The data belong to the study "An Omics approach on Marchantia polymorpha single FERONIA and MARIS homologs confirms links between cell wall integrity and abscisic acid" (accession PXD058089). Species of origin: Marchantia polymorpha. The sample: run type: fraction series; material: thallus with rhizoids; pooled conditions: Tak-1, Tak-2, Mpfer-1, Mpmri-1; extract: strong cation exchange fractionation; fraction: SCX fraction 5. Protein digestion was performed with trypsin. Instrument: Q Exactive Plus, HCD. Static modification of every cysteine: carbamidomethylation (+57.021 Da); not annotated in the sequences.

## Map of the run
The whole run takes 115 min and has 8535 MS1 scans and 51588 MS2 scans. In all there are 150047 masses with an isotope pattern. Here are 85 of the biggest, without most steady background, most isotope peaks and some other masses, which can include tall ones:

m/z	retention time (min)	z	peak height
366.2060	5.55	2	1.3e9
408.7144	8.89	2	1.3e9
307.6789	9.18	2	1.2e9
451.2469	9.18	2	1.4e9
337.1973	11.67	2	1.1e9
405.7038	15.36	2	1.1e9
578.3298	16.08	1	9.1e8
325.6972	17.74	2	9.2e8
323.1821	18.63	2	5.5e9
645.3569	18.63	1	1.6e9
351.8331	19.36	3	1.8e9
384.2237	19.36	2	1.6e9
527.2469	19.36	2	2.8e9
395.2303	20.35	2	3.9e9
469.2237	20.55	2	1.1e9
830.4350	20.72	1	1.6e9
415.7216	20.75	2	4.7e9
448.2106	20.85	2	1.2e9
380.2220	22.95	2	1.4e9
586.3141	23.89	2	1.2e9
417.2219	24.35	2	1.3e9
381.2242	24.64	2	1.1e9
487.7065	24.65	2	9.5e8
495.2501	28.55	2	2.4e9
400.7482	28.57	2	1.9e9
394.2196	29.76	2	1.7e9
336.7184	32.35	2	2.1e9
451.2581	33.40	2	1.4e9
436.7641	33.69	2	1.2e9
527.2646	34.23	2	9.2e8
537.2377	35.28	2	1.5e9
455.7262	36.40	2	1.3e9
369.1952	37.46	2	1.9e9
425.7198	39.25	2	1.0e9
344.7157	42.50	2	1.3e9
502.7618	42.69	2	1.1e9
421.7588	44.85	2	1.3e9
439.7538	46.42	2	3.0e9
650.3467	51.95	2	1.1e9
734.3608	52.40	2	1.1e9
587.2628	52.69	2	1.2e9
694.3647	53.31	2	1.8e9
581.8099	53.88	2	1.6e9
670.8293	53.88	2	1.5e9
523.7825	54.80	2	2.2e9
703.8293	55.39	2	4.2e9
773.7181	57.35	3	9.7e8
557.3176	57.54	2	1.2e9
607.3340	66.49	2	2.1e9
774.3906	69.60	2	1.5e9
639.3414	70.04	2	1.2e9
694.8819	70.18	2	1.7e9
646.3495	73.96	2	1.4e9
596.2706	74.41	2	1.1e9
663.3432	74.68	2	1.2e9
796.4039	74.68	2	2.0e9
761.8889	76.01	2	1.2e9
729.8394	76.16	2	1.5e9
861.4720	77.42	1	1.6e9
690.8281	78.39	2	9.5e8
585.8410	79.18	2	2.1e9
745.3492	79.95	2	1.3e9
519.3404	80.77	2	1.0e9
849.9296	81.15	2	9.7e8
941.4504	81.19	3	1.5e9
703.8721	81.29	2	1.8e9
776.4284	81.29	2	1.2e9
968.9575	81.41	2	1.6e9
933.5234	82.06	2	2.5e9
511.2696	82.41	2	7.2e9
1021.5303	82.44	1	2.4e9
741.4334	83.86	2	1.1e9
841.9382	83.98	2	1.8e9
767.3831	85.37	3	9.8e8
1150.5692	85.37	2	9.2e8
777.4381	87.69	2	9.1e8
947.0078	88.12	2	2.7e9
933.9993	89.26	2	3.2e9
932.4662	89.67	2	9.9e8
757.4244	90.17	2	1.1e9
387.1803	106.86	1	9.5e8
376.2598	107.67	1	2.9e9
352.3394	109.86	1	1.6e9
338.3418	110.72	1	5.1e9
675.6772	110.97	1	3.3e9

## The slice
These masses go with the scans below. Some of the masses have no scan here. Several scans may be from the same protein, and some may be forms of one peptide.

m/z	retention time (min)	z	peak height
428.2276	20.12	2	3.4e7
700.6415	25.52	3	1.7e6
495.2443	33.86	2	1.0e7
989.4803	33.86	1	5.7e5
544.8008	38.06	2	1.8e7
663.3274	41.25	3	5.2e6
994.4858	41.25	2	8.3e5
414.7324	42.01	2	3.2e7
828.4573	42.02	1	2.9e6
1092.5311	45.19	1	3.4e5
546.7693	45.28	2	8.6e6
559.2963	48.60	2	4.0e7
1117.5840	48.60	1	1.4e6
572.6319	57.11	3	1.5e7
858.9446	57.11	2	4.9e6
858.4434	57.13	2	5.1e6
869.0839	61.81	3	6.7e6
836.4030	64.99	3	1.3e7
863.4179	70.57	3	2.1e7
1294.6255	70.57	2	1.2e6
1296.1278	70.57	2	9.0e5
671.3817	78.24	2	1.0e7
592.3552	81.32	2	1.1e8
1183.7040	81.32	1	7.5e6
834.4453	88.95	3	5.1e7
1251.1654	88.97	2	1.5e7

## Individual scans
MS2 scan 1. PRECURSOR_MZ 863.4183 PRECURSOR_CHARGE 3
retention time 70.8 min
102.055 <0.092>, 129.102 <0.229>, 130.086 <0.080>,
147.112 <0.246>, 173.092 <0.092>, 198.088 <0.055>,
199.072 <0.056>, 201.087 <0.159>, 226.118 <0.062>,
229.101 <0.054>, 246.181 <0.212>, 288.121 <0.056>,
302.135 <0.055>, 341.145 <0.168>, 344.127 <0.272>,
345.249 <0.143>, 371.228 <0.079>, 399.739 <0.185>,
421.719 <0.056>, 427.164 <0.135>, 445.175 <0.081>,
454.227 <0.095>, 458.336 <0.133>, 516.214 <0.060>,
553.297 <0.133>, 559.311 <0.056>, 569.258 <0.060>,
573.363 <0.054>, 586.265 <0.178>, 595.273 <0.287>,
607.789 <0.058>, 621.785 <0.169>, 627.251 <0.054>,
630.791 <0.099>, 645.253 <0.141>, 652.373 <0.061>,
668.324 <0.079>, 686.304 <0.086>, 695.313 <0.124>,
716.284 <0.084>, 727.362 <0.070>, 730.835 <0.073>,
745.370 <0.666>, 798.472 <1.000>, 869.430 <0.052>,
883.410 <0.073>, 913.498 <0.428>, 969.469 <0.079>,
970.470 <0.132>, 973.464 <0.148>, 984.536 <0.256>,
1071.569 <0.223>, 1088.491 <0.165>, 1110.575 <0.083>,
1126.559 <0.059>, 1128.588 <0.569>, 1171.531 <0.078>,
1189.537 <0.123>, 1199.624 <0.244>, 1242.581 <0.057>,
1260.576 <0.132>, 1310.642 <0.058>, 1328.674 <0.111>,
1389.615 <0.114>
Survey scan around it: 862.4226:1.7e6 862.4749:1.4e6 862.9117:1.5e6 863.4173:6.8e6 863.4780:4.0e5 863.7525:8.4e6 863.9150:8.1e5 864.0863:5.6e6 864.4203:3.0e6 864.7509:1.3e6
Identified fragments: 147.112 (y1), 246.181 (y2), 345.249 (y3), 458.336 (y4), 573.363 (y5), 798.472 (y7), 399.739 (y7^2), 913.498 (y8), 984.536 (y9), 1071.569 (y10), 1128.588 (y11), 1199.624 (y12), 1328.674 (y13), 371.228 (b3), 559.311 (b5), 745.370 (b7), 421.719 (b8^2), 973.464 (b9), 1088.491 (b10), 1189.537 (b11), 595.273 (b11^2), 1260.576 (b12), 630.791 (b12^2), 1389.615 (b13), 695.313 (b13^2), 730.835 (b14^2), 129.102 (y1-H2O), 130.086 (y1-NH3), 1110.575 (y11-H2O), 727.362 (b7-H2O), 1171.531 (b11-H2O), 586.265 (b11-H2O^2), 621.785 (b12-H2O^2), 686.304 (b13-H2O^2), 173.092 (TA internal), 201.087 (AE internal), 226.118 (PQ internal), 229.101 (PM internal), 288.121 (TGE internal), 302.135 (TAE internal), 341.145 (DPQ internal), 344.127 (PMD internal), 445.175 (PMDT internal), 454.227 (PQDL internal), 516.214 (PMDTA internal), 553.297 (PQDLV internal), 645.253 (PMDTAE internal), 102.055 (imm(E))
Top hit: KLESTGEPMDTAEAGSADPQDLVVK (prob. 99%)
From: Uncharacterized protein (AXG93_3903s1030, A0A176VSN3)

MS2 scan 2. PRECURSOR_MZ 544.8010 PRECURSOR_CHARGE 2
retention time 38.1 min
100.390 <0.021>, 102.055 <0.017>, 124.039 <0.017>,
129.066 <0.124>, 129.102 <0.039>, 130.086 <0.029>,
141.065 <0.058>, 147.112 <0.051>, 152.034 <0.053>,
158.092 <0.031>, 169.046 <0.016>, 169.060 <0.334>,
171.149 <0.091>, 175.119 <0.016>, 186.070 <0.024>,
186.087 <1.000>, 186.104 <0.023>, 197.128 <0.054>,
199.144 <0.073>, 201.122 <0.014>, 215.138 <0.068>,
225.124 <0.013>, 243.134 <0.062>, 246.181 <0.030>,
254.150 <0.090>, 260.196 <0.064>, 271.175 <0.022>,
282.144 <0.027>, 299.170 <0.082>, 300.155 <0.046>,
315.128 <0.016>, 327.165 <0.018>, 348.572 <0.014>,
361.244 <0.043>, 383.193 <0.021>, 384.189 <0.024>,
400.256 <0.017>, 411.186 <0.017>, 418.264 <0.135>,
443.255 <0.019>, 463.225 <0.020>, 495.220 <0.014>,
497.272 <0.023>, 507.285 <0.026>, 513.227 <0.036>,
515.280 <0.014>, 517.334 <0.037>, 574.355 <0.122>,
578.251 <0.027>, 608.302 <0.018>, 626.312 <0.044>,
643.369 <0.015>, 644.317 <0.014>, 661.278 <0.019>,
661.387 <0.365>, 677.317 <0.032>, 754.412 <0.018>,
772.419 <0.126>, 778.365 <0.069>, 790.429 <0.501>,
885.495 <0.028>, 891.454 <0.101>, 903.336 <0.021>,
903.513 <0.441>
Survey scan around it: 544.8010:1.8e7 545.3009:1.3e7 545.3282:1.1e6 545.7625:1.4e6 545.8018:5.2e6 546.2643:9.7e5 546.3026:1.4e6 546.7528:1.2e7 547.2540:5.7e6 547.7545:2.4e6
Identified fragments: 147.112 (y1), 260.196 (y2), 361.244 (y3), 418.264 (y4), 517.334 (y5), 574.355 (y6), 661.387 (y7), 790.429 (y8), 903.513 (y9), 186.087 (b2), 299.170 (b3), 129.102 (y1-H2O), 130.086 (y1-NH3), 400.256 (y4-H2O), 772.419 (y8-H2O), 885.495 (y9-H2O), 443.255 (y9-H2O^2), 507.285 (y10-H2O^2), 169.060 (b2-NH3), 282.144 (b3-NH3), 411.186 (b4-NH3), 158.092 (a2), 271.175 (a3), 197.128 (TI-H2O internal), 215.138 (TI internal), 225.124 (IE-H2O internal), 243.134 (IE internal), 102.055 (imm(E))
Top hit: GQIESGVGTIK (prob. 99%)
From: Uncharacterized protein (AXG93_3903s1030, A0A176VSN3)
Likely also present: VVLTVDNSSR, charge 2, m/z 545.30; its peaks: 175.119 (y1), 199.144 (b2), 463.225 (y4), 578.251 (y5), 677.317 (y6), 778.365 (y7), 891.454 (y8)

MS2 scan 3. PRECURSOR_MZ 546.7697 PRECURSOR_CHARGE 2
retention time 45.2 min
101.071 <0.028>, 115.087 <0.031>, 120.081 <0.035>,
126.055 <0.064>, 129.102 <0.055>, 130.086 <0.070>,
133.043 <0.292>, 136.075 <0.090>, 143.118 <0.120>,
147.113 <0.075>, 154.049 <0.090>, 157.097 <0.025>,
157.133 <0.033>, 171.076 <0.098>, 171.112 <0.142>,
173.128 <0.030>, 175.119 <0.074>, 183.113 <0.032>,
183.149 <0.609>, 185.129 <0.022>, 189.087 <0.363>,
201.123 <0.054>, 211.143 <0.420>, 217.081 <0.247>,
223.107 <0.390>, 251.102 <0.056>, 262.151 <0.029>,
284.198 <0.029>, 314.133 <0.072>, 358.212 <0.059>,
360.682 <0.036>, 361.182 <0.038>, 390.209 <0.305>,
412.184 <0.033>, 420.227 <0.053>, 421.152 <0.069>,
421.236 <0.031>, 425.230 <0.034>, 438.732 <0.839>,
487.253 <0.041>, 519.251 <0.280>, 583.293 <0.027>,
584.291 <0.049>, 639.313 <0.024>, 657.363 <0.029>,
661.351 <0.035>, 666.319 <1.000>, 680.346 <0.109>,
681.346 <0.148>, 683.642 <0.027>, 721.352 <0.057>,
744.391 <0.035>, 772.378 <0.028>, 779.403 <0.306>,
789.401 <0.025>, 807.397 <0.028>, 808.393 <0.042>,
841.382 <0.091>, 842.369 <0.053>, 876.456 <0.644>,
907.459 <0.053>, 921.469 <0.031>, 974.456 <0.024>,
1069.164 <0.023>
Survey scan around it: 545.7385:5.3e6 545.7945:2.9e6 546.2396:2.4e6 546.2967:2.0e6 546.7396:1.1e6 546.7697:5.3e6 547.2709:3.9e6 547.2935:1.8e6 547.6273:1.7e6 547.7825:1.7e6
Identified fragments: 175.119 (y1), 262.151 (y2), 390.209 (y4), 519.251 (y5), 666.319 (y6), 779.403 (y7), 876.456 (y8), 438.732 (y8^2), 217.081 (b2), 314.133 (b3), 189.087 (a2), 183.149 (PL-CO internal), 211.143 (PL internal), 358.212 (PLF internal), 487.253 (EPLF internal), 120.081 (imm(F))
Top hit: SEPLFEGASR (prob. 99%)
From: Uncharacterized protein (AXG93_3903s1030, A0A176VSN3)

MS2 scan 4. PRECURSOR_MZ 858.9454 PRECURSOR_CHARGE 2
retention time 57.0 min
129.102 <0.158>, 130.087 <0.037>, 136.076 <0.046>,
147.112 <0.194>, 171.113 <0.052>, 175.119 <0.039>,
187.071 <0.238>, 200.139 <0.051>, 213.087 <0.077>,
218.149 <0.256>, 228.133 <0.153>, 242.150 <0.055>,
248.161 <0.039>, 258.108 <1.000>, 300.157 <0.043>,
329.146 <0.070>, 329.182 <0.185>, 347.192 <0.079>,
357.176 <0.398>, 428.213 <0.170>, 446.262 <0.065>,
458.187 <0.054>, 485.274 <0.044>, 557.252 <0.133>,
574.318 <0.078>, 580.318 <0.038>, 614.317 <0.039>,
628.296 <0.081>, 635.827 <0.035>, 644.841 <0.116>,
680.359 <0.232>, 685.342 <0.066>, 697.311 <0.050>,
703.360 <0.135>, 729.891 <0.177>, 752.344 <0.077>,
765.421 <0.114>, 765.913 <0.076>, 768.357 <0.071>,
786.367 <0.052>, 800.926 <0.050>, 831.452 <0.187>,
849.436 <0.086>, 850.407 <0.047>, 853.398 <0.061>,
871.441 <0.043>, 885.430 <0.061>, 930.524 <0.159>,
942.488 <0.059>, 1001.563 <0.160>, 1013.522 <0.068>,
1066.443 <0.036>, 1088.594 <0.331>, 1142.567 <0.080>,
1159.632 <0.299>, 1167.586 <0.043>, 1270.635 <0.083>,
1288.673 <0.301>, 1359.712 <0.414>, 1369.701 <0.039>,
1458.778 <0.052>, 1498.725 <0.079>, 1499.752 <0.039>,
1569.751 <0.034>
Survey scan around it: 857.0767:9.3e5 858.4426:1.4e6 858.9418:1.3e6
Identified fragments: 147.112 (y1), 218.149 (y2), 347.192 (y3), 446.262 (y4), 574.318 (y5), 703.360 (y6), 831.452 (y7), 930.524 (y8), 1001.563 (y9), 1088.594 (y10), 1159.632 (y11), 580.318 (y11^2), 1288.673 (y12), 644.841 (y12^2), 1359.712 (y13), 680.359 (y13^2), 1458.778 (y14), 729.891 (y14^2), 765.421 (y15^2), 800.926 (y16^2), 187.071 (b2), 258.108 (b3), 357.176 (b4), 428.213 (b5), 557.252 (b6), 628.296 (b7), 786.367 (b9), 885.430 (b10), 1013.522 (b11), 1142.567 (b12), 1270.635 (b13), 1369.701 (b14), 685.342 (b14^2), 1498.725 (b15), 129.102 (y1-H2O), 130.087 (y1-NH3), 200.139 (y2-H2O), 329.182 (y3-H2O), 697.311 (b8-H2O), 768.357 (b9-H2O), 849.436 (p-H2O^2), 171.113 (AV internal), 228.133 (QV internal), 242.150 (AAV internal), 300.157 (VAE internal), 485.274 (VKEQ internal)
Top hit: DAAVAEASAVKEQVEAK via the M+1 peak (prob. 99%)
From: Uncharacterized protein (AXG93_773s1690, A0A176WA71)

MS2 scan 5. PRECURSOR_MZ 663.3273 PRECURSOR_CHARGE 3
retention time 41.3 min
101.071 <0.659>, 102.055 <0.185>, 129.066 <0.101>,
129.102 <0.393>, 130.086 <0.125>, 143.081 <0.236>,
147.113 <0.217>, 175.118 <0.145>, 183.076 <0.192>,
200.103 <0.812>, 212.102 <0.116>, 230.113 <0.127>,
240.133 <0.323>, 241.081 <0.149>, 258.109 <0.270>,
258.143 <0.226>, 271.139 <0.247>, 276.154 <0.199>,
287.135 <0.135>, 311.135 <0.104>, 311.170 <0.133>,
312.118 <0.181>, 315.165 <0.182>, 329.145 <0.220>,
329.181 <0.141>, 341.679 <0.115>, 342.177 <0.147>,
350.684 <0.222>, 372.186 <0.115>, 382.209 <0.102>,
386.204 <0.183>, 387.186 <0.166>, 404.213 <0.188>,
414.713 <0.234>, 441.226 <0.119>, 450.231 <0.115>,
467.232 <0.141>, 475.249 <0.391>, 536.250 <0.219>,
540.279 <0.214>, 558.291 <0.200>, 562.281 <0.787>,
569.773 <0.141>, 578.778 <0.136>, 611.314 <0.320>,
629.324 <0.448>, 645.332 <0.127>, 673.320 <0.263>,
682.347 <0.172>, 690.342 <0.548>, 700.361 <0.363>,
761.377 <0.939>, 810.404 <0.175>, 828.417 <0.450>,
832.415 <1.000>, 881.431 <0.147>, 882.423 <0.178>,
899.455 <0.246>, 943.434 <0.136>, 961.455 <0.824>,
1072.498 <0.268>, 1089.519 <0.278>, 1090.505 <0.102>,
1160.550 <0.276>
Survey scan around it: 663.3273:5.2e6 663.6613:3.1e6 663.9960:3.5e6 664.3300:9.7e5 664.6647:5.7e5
Identified fragments: 147.113 (y1), 276.154 (y2), 404.213 (y3), 475.249 (y4), 562.281 (y5), 690.342 (y6), 761.377 (y7), 832.415 (y8), 961.455 (y9), 1089.519 (y10), 1160.550 (y11), 258.143 (b2), 329.181 (b3), 558.291 (b6), 629.324 (b7), 315.165 (b7^2), 700.361 (b8), 350.684 (b8^2), 828.417 (b9), 414.713 (b9^2), 899.455 (b10), 450.231 (b10^2), 578.778 (b12^2), 129.102 (y1-H2O), 130.086 (y1-NH3), 386.204 (y3-H2O), 387.186 (y3-NH3), 673.320 (y6-NH3), 372.186 (y7-H2O^2), 536.250 (y10-H2O^2), 240.133 (b2-H2O), 311.170 (b3-H2O), 540.279 (b6-H2O), 611.314 (b7-H2O), 682.347 (b8-H2O), 341.679 (b8-H2O^2), 810.404 (b9-H2O), 882.423 (b10-NH3), 441.226 (b10-H2O^2), 569.773 (b12-H2O^2), 102.055 (a1), 143.081 (AA internal), 200.103 (AQ internal), 212.102 (ASA-H2O internal), 230.113 (ASA internal), 258.109 (QE internal), 271.139 (AAQ internal), 287.135 (AQS internal), 311.135 (AQE-H2O internal), 329.145 (AQE internal), 342.177 (AAAQ internal), 101.071 (imm(Q))
Top hit: EKASAAAAQAQEAAQSAQEK (prob. 99%)
From: Uncharacterized protein (AXG93_773s1690, A0A176WA71)

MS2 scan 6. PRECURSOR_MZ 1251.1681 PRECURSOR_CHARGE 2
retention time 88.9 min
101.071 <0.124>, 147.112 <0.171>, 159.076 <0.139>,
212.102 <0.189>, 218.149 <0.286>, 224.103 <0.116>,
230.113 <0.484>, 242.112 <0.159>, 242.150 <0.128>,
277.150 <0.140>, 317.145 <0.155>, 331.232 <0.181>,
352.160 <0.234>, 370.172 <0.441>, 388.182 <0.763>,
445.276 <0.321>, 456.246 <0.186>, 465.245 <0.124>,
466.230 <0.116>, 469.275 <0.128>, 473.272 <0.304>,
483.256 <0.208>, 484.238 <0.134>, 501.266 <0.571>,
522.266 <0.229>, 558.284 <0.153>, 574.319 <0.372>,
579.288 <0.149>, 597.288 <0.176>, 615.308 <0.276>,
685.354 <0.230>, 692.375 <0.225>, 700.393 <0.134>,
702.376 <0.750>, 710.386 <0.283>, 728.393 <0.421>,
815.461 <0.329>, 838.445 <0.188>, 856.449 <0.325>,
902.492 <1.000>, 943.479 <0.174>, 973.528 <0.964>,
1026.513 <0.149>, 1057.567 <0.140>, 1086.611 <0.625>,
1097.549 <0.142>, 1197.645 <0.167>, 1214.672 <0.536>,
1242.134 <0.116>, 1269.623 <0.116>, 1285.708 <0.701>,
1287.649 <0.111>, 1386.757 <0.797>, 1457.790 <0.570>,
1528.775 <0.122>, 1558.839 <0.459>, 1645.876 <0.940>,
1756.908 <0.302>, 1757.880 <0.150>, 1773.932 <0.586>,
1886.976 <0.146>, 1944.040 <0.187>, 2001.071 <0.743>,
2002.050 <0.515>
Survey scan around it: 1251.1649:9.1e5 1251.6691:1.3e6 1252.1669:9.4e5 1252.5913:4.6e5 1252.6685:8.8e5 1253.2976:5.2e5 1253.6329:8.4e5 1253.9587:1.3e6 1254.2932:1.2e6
Identified fragments: 147.112 (y1), 218.149 (y2), 331.232 (y3), 445.276 (y4), 574.319 (y5), 702.376 (y6), 815.461 (y7), 902.492 (y8), 973.528 (y9), 1086.611 (y10), 1214.672 (y11), 1285.708 (y12), 1386.757 (y13), 1457.790 (y14), 1558.839 (y15), 1645.876 (y16), 1773.932 (y17), 1944.040 (y19), 2001.071 (y20), 1057.567 (y21^2), 159.076 (b2), 388.182 (b4), 501.266 (b5), 558.284 (b6), 615.308 (b7), 728.393 (b8), 856.449 (b9), 943.479 (b10), 1287.649 (b14), 685.354 (y6-NH3), 1197.645 (y11-NH3), 1756.908 (y17-NH3), 242.112 (b3-H2O), 370.172 (b4-H2O), 483.256 (b5-H2O), 484.238 (b5-NH3), 710.386 (b8-H2O), 838.445 (b9-H2O), 1026.513 (b11-H2O), 1097.549 (b12-H2O), 473.272 (a5), 700.393 (a8), 212.102 (TQ-H2O internal), 230.113 (TQ internal), 242.150 (QI internal), 317.145 (STQ internal), 101.071 (imm(Q))
Top hit: ASTQIGGLQSTATAQLASLQENLAK (prob. 99%)
From: Uncharacterized protein (AXG93_773s1690, A0A176WA71)

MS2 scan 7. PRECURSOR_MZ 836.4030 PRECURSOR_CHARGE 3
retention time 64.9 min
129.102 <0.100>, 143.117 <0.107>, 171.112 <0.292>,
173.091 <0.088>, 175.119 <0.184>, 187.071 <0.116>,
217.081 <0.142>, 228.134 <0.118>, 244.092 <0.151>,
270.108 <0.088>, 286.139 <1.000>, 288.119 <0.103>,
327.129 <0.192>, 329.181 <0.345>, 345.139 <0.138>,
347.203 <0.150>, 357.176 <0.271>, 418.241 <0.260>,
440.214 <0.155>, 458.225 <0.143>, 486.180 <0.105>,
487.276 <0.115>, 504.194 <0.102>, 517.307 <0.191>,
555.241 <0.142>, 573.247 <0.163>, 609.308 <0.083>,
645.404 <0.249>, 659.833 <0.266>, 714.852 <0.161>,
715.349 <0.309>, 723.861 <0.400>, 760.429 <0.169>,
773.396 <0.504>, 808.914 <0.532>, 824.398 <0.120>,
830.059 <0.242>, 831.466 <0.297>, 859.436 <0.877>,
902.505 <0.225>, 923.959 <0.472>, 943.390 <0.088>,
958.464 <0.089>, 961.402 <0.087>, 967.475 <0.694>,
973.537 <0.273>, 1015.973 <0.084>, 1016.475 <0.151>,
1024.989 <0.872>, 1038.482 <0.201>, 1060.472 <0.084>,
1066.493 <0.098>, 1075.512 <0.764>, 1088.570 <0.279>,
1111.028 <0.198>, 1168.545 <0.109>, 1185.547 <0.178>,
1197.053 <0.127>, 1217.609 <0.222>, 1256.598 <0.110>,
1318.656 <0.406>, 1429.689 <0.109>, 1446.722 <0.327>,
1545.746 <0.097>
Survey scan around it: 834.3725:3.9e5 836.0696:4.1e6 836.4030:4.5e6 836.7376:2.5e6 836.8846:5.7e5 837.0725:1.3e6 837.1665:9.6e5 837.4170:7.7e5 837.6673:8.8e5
Identified fragments: 175.119 (y1), 347.203 (y3), 418.241 (y4), 517.307 (y5), 645.404 (y6), 760.429 (y7), 831.466 (y8), 902.505 (y9), 973.537 (y10), 487.276 (y10^2), 1088.570 (y11), 1217.609 (y12), 609.308 (y12^2), 1318.656 (y13), 659.833 (y13^2), 1446.722 (y14), 723.861 (y14^2), 773.396 (y15^2), 808.914 (y16^2), 859.436 (y17^2), 923.959 (y18^2), 967.475 (y19^2), 1024.989 (y20^2), 1075.512 (y21^2), 1111.028 (y22^2), 1168.545 (y23^2), 1197.053 (y24^2), 171.112 (b2), 286.139 (b3), 357.176 (b4), 458.225 (b5), 573.247 (b6), 961.402 (b10), 1060.472 (b11), 1429.689 (y14-NH3), 714.852 (y14-H2O^2), 715.349 (y14-NH3^2), 958.464 (y19-H2O^2), 1016.475 (y20-NH3^2), 440.214 (b5-H2O), 555.241 (b6-H2O), 943.390 (b10-H2O), 143.117 (a2), 329.181 (a4), 830.059 (p-H2O^3), 173.091 (AT internal), 187.071 (DA internal), 217.081 (TD internal), 228.134 (VQ internal), 244.092 (GDA internal), 270.108 (DAT-H2O internal), 288.119 (DAT internal), 345.139 (GDAT internal)
Top hit: LGDATDSETAVQTEDAAADKVAATR via the M+1 peak (prob. 99%)
From: Uncharacterized protein (AXG93_3903s1030, A0A176VSN3)

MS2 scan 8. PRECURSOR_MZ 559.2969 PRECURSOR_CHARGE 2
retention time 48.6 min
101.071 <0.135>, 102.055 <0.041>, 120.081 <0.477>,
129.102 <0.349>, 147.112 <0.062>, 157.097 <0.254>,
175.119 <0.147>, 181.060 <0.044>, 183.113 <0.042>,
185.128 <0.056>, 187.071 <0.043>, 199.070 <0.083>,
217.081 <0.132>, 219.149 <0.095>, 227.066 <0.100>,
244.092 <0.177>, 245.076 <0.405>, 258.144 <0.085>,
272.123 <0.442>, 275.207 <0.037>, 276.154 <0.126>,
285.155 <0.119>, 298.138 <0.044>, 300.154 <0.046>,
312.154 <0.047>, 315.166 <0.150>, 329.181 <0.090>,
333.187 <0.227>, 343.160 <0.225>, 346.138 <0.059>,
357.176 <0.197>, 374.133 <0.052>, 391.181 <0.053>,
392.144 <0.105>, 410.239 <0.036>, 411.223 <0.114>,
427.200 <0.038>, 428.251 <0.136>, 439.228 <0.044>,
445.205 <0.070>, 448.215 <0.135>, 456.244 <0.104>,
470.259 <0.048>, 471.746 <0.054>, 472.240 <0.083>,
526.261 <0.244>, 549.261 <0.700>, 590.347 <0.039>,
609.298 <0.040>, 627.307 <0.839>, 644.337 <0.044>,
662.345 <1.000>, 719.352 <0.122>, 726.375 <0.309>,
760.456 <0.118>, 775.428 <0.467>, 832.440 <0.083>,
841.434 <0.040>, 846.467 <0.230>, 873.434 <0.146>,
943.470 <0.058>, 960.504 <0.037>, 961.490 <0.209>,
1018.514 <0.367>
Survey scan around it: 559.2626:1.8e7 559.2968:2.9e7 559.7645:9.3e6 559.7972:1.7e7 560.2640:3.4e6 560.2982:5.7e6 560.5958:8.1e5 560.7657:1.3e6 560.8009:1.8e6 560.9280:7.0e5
Identified fragments: 175.119 (y1), 333.187 (y3), 448.215 (y4), 549.261 (y5), 662.345 (y6), 775.428 (y7), 846.467 (y8), 961.490 (y9), 1018.514 (y10), 157.097 (b2), 272.123 (b3), 343.160 (b4), 456.244 (b5), 943.470 (b10), 644.337 (y6-H2O), 472.240 (y9-H2O^2), 129.102 (a2), 315.166 (a4), 428.251 (a5), 185.128 (AL internal), 187.071 (DA internal), 199.070 (TD-H2O internal), 217.081 (TD internal), 244.092 (GDA internal), 300.154 (DAL internal), 357.176 (GDAL internal)
Top hit: VGDALLTDSAR (prob. 99%)
From: Uncharacterized protein (AXG93_3903s1030, A0A176VSN3)
Likely also present: EDFVTSTYR, charge 2, m/z 559.26; its peaks: 245.076 (b2), 392.144 (b3), 439.228 (y3), 526.261 (y4), 627.307 (y5), 726.375 (y6)

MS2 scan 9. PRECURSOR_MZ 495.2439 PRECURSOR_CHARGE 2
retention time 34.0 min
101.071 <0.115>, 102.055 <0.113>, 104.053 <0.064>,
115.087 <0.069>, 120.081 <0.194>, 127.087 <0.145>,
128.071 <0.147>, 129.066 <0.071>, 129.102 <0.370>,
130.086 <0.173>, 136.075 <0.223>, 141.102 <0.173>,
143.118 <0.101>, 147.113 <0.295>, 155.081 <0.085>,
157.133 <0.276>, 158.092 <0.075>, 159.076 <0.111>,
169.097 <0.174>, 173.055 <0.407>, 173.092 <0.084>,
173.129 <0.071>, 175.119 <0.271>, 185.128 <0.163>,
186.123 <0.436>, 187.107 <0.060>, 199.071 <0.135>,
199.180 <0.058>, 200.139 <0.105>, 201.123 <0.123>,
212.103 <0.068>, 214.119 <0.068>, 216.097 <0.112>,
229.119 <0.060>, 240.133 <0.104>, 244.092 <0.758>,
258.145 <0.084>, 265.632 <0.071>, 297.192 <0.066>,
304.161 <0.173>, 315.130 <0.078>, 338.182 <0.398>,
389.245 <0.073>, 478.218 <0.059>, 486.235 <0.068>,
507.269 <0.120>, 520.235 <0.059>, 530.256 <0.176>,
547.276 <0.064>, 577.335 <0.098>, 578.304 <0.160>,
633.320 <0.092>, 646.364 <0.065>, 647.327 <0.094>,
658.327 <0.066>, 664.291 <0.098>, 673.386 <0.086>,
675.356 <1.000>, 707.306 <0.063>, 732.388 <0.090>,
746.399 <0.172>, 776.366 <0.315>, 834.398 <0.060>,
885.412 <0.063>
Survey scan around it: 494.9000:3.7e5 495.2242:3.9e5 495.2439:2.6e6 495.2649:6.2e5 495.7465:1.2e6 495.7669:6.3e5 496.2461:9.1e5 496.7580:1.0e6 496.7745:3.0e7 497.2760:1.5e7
Identified fragments: 175.119 (y1), 507.269 (y4), 578.304 (y5), 675.356 (y6), 338.182 (y6^2), 746.399 (y7), 173.055 (b2), 244.092 (b3), 315.130 (b4), 158.092 (y1-NH3), 658.327 (y6-NH3), 216.097 (a3), 486.235 (p-H2O^2), 240.133 (AAP internal), 120.081 (imm(F))
Top hit: DGAAPAFNAR (prob. 99%)
From: Uncharacterized protein (AXG93_773s1690, A0A176WA71)

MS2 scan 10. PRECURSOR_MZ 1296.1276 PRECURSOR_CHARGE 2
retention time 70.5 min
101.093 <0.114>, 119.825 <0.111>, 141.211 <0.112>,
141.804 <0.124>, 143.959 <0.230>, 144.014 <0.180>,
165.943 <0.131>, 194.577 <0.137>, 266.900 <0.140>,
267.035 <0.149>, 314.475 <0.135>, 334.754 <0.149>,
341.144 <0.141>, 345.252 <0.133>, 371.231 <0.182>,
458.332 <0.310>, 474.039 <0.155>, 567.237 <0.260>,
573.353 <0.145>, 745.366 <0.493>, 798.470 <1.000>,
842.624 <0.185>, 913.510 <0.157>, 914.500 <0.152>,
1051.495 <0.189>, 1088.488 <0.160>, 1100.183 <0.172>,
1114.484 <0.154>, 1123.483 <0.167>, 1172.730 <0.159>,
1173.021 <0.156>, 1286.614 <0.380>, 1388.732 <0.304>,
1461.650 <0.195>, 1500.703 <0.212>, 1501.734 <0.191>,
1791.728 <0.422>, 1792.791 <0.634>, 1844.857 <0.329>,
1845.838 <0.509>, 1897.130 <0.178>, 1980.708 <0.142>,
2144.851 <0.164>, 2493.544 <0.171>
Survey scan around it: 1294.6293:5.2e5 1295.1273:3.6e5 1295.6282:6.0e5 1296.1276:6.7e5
Identified fragments: 345.252 (y3), 458.332 (y4), 573.353 (y5), 798.470 (y7), 913.510 (y8), 371.231 (b3), 745.366 (b7), 1088.488 (b10), 341.144 (DPQ internal)
Top hit: KLESTGEPMDTAEAGSADPQDLVVK via the M+3 peak (prob. 90%)
From: Uncharacterized protein (AXG93_3903s1030, A0A176VSN3)

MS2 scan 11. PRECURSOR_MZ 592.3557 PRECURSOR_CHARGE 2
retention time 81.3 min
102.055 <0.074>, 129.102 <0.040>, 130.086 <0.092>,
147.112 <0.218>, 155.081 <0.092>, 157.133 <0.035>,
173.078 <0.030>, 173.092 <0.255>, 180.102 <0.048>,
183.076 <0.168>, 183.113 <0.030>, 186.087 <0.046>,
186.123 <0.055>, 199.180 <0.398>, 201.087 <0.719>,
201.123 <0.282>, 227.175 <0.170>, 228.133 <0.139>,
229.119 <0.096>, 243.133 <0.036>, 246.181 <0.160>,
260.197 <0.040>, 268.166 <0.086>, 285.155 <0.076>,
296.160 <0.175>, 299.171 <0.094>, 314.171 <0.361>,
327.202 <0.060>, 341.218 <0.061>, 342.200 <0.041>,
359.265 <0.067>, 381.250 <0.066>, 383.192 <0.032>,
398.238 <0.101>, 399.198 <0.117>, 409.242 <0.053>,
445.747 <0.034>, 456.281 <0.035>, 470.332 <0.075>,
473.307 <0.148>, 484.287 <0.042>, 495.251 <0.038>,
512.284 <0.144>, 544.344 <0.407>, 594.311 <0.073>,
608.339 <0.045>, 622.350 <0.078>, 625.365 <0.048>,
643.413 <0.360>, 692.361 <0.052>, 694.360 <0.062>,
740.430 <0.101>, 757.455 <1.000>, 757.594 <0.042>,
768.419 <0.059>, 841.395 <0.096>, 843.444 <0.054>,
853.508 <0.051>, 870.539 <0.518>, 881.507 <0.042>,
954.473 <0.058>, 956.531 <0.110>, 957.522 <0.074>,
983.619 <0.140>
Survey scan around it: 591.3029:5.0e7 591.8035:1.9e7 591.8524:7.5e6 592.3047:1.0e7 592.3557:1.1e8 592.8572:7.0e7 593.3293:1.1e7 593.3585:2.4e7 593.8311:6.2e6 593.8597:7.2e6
Identified fragments: 147.112 (y1), 246.181 (y2), 359.265 (y3), 473.307 (y4), 544.344 (y5), 643.413 (y6), 757.455 (y7), 870.539 (y8), 983.619 (y9), 201.087 (b2), 314.171 (b3), 129.102 (y1-H2O), 130.086 (y1-NH3), 456.281 (y4-NH3), 740.430 (y7-NH3), 853.508 (y8-NH3), 183.076 (b2-H2O), 296.160 (b3-H2O), 409.242 (b4-H2O), 622.350 (b6-H2O), 102.055 (a1), 173.092 (a2), 186.087 (AN internal), 199.180 (LL-CO internal), 227.175 (LL internal), 228.133 (LN internal), 285.155 (NVA internal), 299.171 (ANI internal), 327.202 (LNV internal), 341.218 (LLN internal), 398.238 (LNVA internal), 399.198 (NVAN internal)
Top hit: EALLNVANIVK (prob. 99%)
From: Uncharacterized protein (AXG93_773s1690, A0A176WA71)

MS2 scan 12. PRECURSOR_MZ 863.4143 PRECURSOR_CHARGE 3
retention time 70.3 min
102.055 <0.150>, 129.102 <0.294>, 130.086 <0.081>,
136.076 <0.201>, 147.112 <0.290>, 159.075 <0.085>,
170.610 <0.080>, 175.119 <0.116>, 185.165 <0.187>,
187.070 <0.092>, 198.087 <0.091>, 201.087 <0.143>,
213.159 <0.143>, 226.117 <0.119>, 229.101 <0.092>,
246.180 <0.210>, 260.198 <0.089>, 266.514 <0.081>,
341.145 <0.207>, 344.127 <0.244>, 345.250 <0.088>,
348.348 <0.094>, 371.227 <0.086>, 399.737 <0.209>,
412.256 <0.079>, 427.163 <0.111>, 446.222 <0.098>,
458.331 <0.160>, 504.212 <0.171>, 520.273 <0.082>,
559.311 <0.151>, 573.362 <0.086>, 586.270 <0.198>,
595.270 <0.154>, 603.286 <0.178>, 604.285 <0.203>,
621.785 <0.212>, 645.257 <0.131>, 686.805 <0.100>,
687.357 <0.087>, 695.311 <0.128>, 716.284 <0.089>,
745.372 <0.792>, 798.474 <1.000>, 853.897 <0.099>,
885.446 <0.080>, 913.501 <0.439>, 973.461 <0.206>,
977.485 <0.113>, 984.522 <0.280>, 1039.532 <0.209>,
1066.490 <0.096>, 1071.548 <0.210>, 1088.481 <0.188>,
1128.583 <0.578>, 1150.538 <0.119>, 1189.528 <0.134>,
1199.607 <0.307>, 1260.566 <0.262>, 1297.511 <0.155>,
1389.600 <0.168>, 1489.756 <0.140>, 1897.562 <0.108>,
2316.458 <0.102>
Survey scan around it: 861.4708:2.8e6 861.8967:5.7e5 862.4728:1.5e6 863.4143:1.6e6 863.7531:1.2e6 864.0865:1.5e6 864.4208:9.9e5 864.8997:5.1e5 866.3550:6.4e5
Same precursor as scan 1. The peaks in common include scan 1's y5, y7, y7^2, y8, y9, y10, y11 and y12.
Identified fragments: 147.112 (y1), 246.180 (y2), 345.250 (y3), 458.331 (y4), 573.362 (y5), 798.474 (y7), 399.737 (y7^2), 913.501 (y8), 984.522 (y9), 1071.548 (y10), 1128.583 (y11), 1199.607 (y12), 371.227 (b3), 559.311 (b5), 745.372 (b7), 973.461 (b9), 1088.481 (b10), 1189.528 (b11), 595.270 (b11^2), 1260.566 (b12), 1389.600 (b13), 695.311 (b13^2), 129.102 (y1-H2O), 130.086 (y1-NH3), 586.270 (b11-H2O^2), 621.785 (b12-H2O^2), 686.805 (b13-NH3^2), 159.075 (TG internal), 185.165 (LV-CO internal), 187.070 (GE internal), 201.087 (AE internal), 213.159 (LV internal), 226.117 (PQ internal), 229.101 (PM internal), 341.145 (DPQ internal), 344.127 (PMD internal), 102.055 (imm(E))
Top hit: KLESTGEPMDTAEAGSADPQDLVVK (prob. 99%)
From: Uncharacterized protein (AXG93_3903s1030, A0A176VSN3)

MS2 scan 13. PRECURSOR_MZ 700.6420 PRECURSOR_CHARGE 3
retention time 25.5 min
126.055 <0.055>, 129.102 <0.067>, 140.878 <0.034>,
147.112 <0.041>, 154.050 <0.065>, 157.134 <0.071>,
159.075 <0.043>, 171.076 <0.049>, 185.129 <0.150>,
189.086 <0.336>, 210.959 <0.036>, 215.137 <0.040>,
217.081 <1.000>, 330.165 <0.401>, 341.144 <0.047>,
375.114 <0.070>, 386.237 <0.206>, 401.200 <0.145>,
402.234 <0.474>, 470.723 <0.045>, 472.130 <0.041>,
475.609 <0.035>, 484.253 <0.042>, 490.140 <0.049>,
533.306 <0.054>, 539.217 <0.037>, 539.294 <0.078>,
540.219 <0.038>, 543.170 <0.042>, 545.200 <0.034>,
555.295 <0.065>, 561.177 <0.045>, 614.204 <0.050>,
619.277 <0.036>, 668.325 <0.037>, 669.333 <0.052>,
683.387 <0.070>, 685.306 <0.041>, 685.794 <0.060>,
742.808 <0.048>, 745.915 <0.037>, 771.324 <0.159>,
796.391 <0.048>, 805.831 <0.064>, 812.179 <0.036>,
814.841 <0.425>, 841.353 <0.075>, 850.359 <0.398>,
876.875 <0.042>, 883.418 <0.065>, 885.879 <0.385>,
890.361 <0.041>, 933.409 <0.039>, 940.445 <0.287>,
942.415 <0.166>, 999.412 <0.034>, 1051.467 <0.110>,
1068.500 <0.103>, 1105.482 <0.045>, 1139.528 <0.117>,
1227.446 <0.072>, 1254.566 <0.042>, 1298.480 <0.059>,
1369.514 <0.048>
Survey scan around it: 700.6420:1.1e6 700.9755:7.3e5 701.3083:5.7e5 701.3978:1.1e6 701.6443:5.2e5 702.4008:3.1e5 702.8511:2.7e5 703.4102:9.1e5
Identified fragments: 147.112 (y1), 402.234 (y4), 539.294 (y5), 668.325 (y6), 796.391 (y7), 883.418 (y8), 940.445 (y9), 470.723 (y9^2), 1068.500 (y10), 1139.528 (y11), 1254.566 (y12), 685.306 (y13^2), 742.808 (y14^2), 771.324 (y15^2), 814.841 (y16^2), 850.359 (y17^2), 885.879 (y18^2), 942.415 (y19^2), 217.081 (b2), 330.165 (b3), 401.200 (b4), 129.102 (y1-H2O), 1051.467 (y10-NH3), 619.277 (y12-NH3^2), 805.831 (y16-H2O^2), 841.353 (y17-H2O^2), 876.875 (y18-H2O^2), 933.409 (y19-H2O^2), 189.086 (a2), 157.134 (LA-CO internal), 159.075 (AS internal), 185.129 (LA internal), 375.114 (SGDD internal)
Top hit: SELAASGDDDAQGSQEHPGTK (prob. 99%)
From: Uncharacterized protein (AXG93_3903s1030, A0A176VSN3)

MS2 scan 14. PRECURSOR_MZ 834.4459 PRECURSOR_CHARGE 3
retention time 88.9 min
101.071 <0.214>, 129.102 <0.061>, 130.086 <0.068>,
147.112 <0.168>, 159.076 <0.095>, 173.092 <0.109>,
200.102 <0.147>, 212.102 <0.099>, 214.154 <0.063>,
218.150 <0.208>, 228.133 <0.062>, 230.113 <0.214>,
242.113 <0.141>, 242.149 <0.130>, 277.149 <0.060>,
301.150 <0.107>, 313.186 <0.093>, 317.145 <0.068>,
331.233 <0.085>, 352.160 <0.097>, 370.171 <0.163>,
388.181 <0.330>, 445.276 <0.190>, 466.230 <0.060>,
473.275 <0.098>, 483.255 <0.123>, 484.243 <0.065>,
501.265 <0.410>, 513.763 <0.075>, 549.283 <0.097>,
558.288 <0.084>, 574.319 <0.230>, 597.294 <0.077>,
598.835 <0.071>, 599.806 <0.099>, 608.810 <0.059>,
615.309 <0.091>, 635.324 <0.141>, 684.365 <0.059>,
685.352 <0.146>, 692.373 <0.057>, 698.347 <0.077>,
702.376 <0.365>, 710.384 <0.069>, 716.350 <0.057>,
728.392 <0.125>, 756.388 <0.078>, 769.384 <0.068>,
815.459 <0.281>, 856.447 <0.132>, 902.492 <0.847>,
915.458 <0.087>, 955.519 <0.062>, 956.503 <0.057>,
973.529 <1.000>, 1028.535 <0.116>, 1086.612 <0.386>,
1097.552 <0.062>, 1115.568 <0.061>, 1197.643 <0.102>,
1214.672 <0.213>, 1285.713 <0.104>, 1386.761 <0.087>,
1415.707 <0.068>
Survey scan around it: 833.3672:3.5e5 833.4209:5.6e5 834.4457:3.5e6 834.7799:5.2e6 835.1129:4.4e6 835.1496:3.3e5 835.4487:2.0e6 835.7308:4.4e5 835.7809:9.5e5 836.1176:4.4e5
The same neutral mass as scan 6, at another charge and at about the same time. Shared peaks include that scan's y6, y7, y8, y9, y10, y11, y12 and y13.
Identified fragments: 147.112 (y1), 218.150 (y2), 331.233 (y3), 445.276 (y4), 574.319 (y5), 702.376 (y6), 815.459 (y7), 902.492 (y8), 973.529 (y9), 1086.612 (y10), 1214.672 (y11), 1285.713 (y12), 1386.761 (y13), 159.076 (b2), 388.181 (b4), 501.265 (b5), 558.288 (b6), 615.309 (b7), 728.392 (b8), 856.447 (b9), 1115.568 (b12), 1415.707 (b15), 129.102 (y1-H2O), 130.086 (y1-NH3), 684.365 (y6-H2O), 685.352 (y6-NH3), 955.519 (y9-H2O), 956.503 (y9-NH3), 1197.643 (y11-NH3), 598.835 (y11-H2O^2), 242.113 (b3-H2O), 370.171 (b4-H2O), 483.255 (b5-H2O), 484.243 (b5-NH3), 597.294 (b7-H2O), 710.384 (b8-H2O), 1097.552 (b12-H2O), 173.092 (TA internal), 200.102 (AQ internal), 212.102 (TQ-H2O internal), 214.154 (QI-CO internal), 228.133 (NL internal), 230.113 (TQ internal), 242.149 (QI internal), 301.150 (TAQ internal), 313.186 (AQL internal), 317.145 (STQ internal), 101.071 (imm(Q))
Top hit: ASTQIGGLQSTATAQLASLQENLAK (prob. 99%)
From: Uncharacterized protein (AXG93_773s1690, A0A176WA71)

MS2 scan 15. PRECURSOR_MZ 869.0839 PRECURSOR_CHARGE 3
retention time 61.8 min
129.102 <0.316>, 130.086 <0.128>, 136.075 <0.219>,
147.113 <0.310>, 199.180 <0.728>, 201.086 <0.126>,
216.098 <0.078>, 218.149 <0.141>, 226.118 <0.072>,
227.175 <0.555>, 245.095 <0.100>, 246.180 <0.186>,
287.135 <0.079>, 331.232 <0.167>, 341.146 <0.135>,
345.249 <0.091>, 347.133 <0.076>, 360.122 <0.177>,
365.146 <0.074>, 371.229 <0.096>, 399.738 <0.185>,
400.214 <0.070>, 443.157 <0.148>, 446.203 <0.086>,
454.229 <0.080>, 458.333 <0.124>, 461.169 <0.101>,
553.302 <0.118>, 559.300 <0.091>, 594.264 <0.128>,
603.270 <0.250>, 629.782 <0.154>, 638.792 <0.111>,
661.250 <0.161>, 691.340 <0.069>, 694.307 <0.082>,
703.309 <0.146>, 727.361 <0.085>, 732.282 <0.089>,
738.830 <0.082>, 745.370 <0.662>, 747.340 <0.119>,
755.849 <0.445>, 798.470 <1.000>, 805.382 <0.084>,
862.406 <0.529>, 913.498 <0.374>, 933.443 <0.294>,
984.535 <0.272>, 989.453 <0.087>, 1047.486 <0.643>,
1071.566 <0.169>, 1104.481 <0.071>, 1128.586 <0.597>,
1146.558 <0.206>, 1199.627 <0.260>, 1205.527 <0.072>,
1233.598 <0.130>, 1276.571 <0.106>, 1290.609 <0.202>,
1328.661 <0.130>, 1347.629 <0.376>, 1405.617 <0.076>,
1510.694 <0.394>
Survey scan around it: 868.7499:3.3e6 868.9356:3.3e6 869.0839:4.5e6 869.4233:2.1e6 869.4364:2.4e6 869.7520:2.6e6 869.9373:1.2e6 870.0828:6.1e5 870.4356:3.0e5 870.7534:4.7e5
Identified fragments: 147.113 (y1), 246.180 (y2), 345.249 (y3), 458.333 (y4), 798.470 (y7), 399.738 (y7^2), 913.498 (y8), 984.535 (y9), 1071.566 (y10), 1128.586 (y11), 1199.627 (y12), 1328.661 (y13), 371.229 (b3), 745.370 (b7), 989.453 (b9), 1104.481 (b10), 1205.527 (b11), 603.270 (b11^2), 1276.571 (b12), 638.792 (b12^2), 1405.617 (b13), 703.309 (b13^2), 738.830 (b14^2), 129.102 (y1-H2O), 130.086 (y1-NH3), 727.361 (b7-H2O), 594.264 (b11-H2O^2), 629.782 (b12-H2O^2), 694.307 (b13-H2O^2), 201.086 (AE internal), 216.098 (AGS internal), 226.118 (PQ internal), 245.095 (PM[+15.9949] internal), 287.135 (AGSA internal), 341.146 (DPQ internal), 360.122 (PM[+15.9949]D internal), 454.229 (PQDL internal), 461.169 (PM[+15.9949]DT internal), 661.250 (PM[+15.9949]DTAE internal)
Top hit: KLESTGEPM[+15.9949]DTAEAGSADPQDLVVK via the M+1 peak (prob. 95%)
From: Uncharacterized protein (AXG93_3903s1030, A0A176VSN3)

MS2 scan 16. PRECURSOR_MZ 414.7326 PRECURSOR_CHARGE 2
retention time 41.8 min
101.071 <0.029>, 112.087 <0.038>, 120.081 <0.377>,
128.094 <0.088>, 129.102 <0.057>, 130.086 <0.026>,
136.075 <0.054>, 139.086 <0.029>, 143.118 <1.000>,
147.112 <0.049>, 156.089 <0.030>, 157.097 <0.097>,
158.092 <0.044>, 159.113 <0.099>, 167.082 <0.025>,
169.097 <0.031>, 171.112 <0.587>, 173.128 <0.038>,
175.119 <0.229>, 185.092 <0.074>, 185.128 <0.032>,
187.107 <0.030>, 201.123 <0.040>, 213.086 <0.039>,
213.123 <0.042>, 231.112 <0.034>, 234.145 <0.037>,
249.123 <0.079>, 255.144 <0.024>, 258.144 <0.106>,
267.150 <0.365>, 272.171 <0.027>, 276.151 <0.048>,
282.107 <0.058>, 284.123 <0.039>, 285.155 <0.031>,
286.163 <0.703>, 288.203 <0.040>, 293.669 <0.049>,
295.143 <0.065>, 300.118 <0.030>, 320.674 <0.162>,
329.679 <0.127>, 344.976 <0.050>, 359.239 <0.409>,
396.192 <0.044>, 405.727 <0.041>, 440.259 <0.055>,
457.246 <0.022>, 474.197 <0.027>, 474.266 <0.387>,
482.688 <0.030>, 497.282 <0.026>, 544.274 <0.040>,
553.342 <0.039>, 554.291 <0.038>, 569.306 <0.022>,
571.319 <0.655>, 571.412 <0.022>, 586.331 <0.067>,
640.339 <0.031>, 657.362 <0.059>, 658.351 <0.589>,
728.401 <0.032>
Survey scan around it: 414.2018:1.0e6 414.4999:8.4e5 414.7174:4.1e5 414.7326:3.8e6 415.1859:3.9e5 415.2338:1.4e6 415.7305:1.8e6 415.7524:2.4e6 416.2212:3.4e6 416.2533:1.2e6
Identified fragments: 175.119 (y1), 288.203 (y2), 359.239 (y3), 474.266 (y4), 571.319 (y5), 286.163 (y5^2), 658.351 (y6), 329.679 (y6^2), 171.112 (b2), 258.144 (b3), 158.092 (y1-NH3), 554.291 (y5-NH3), 640.339 (y6-H2O), 320.674 (y6-H2O^2), 143.118 (a2), 405.727 (p-H2O^2), 157.097 (SP-CO internal), 167.082 (SP-H2O internal), 173.128 (LS-CO internal), 185.092 (SP internal), 185.128 (AL internal), 201.123 (LS internal), 213.086 (PD internal), 282.107 (SPD-H2O internal), 284.123 (PDA internal), 300.118 (SPD internal), 112.087 (imm(R-NH3))
Top hit: GLSPDALR (prob. 99%)
From: Uncharacterized protein (AXG93_773s1690, A0A176WA71)

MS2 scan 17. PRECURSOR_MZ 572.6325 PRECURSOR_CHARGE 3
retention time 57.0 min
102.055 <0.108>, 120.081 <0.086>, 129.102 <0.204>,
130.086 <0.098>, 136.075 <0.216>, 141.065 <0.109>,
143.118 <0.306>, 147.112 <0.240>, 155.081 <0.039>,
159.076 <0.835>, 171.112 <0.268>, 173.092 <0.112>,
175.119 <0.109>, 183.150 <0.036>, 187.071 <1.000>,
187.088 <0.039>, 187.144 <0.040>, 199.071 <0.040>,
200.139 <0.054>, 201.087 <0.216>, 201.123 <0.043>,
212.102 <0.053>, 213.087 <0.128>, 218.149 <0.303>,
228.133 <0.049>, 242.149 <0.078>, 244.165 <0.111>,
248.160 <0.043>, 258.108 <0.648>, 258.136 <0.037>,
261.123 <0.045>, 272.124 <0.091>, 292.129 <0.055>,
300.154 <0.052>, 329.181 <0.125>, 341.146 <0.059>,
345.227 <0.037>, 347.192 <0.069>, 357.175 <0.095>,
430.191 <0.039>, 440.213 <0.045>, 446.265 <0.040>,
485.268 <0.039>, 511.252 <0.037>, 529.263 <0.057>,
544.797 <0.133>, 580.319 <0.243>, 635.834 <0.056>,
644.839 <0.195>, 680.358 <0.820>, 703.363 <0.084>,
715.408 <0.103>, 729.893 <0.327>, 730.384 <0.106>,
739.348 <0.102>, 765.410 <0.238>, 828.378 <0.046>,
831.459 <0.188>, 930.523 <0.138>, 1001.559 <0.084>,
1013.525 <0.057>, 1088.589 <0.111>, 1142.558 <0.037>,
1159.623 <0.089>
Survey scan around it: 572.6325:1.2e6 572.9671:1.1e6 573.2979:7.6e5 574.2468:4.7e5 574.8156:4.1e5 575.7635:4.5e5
Identified fragments: 147.112 (y1), 218.149 (y2), 347.192 (y3), 703.363 (y6), 831.459 (y7), 930.523 (y8), 1001.559 (y9), 1088.589 (y10), 544.797 (y10^2), 1159.623 (y11), 580.319 (y11^2), 644.839 (y12^2), 680.358 (y13^2), 729.893 (y14^2), 765.410 (y15^2), 187.071 (b2), 258.108 (b3), 357.175 (b4), 1013.525 (b11), 1142.558 (b12), 129.102 (y1-H2O), 130.086 (y1-NH3), 200.139 (y2-H2O), 201.123 (y2-NH3), 329.181 (y3-H2O), 635.834 (y12-H2O^2), 159.076 (a2), 143.118 (AV-CO internal), 171.112 (AV internal), 173.092 (AE-CO internal), 201.087 (AE internal), 228.133 (QV internal), 242.149 (AAV internal), 272.124 (AEA internal), 300.154 (VAE internal), 485.268 (VKEQ internal), 102.055 (imm(E))
Top hit: DAAVAEASAVKEQVEAK (prob. 99%)
From: Uncharacterized protein (AXG93_773s1690, A0A176WA71)

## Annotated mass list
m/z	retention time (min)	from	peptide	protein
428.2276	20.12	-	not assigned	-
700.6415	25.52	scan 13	SELAASGDDDAQGSQEHPGTK	Uncharacterized protein (A0A176VSN3)
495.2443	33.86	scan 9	DGAAPAFNAR	Uncharacterized protein (A0A176WA71)
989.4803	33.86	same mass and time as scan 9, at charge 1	DGAAPAFNAR	Uncharacterized protein (A0A176WA71)
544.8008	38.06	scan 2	GQIESGVGTIK	Uncharacterized protein (A0A176VSN3)
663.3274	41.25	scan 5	EKASAAAAQAQEAAQSAQEK	Uncharacterized protein (A0A176WA71)
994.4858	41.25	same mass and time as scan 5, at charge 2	EKASAAAAQAQEAAQSAQEK	Uncharacterized protein (A0A176WA71)
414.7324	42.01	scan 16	GLSPDALR	Uncharacterized protein (A0A176WA71)
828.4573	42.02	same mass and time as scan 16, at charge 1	GLSPDALR	Uncharacterized protein (A0A176WA71)
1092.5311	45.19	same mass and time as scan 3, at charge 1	SEPLFEGASR	Uncharacterized protein (A0A176VSN3)
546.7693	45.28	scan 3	SEPLFEGASR	Uncharacterized protein (A0A176VSN3)
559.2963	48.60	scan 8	VGDALLTDSAR	Uncharacterized protein (A0A176VSN3)
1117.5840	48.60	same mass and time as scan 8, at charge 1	VGDALLTDSAR	Uncharacterized protein (A0A176VSN3)
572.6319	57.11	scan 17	DAAVAEASAVKEQVEAK	Uncharacterized protein (A0A176WA71)
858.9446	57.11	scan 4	DAAVAEASAVKEQVEAK via the M+1 peak	Uncharacterized protein (A0A176WA71)
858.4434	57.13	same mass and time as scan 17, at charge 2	DAAVAEASAVKEQVEAK	Uncharacterized protein (A0A176WA71)
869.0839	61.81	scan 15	KLESTGEPM[+15.9949]DTAEAGSADPQDLVVK via the M+1 peak	Uncharacterized protein (A0A176VSN3)
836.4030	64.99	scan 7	LGDATDSETAVQTEDAAADKVAATR via the M+1 peak	Uncharacterized protein (A0A176VSN3)
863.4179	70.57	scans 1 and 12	KLESTGEPMDTAEAGSADPQDLVVK	Uncharacterized protein (A0A176VSN3)
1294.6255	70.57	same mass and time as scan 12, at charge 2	KLESTGEPMDTAEAGSADPQDLVVK	Uncharacterized protein (A0A176VSN3)
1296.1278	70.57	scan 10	KLESTGEPMDTAEAGSADPQDLVVK via the M+3 peak	Uncharacterized protein (A0A176VSN3)
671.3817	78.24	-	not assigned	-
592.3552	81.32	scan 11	EALLNVANIVK	Uncharacterized protein (A0A176WA71)
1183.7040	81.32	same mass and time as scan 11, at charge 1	EALLNVANIVK	Uncharacterized protein (A0A176WA71)
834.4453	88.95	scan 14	ASTQIGGLQSTATAQLASLQENLAK	Uncharacterized protein (A0A176WA71)
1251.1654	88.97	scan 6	ASTQIGGLQSTATAQLASLQENLAK	Uncharacterized protein (A0A176WA71)

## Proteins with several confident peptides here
- Scans 1, 2, 3, 7, 8, 10, 12, 13 and 15: 6 peptides of Uncharacterized protein (AXG93_3903s1030, A0A176VSN3). These scans cover residues 27-47, 56-91, 128-148 and 271-295 of its 365 residues.
- Scans 4, 5, 6, 9, 11, 14, 16 and 17: 6 peptides of Uncharacterized protein (AXG93_773s1690, A0A176WA71). These scans cover residues 45-55, 87-111, 170-187, 217-236 and 275-291 of its 310 residues.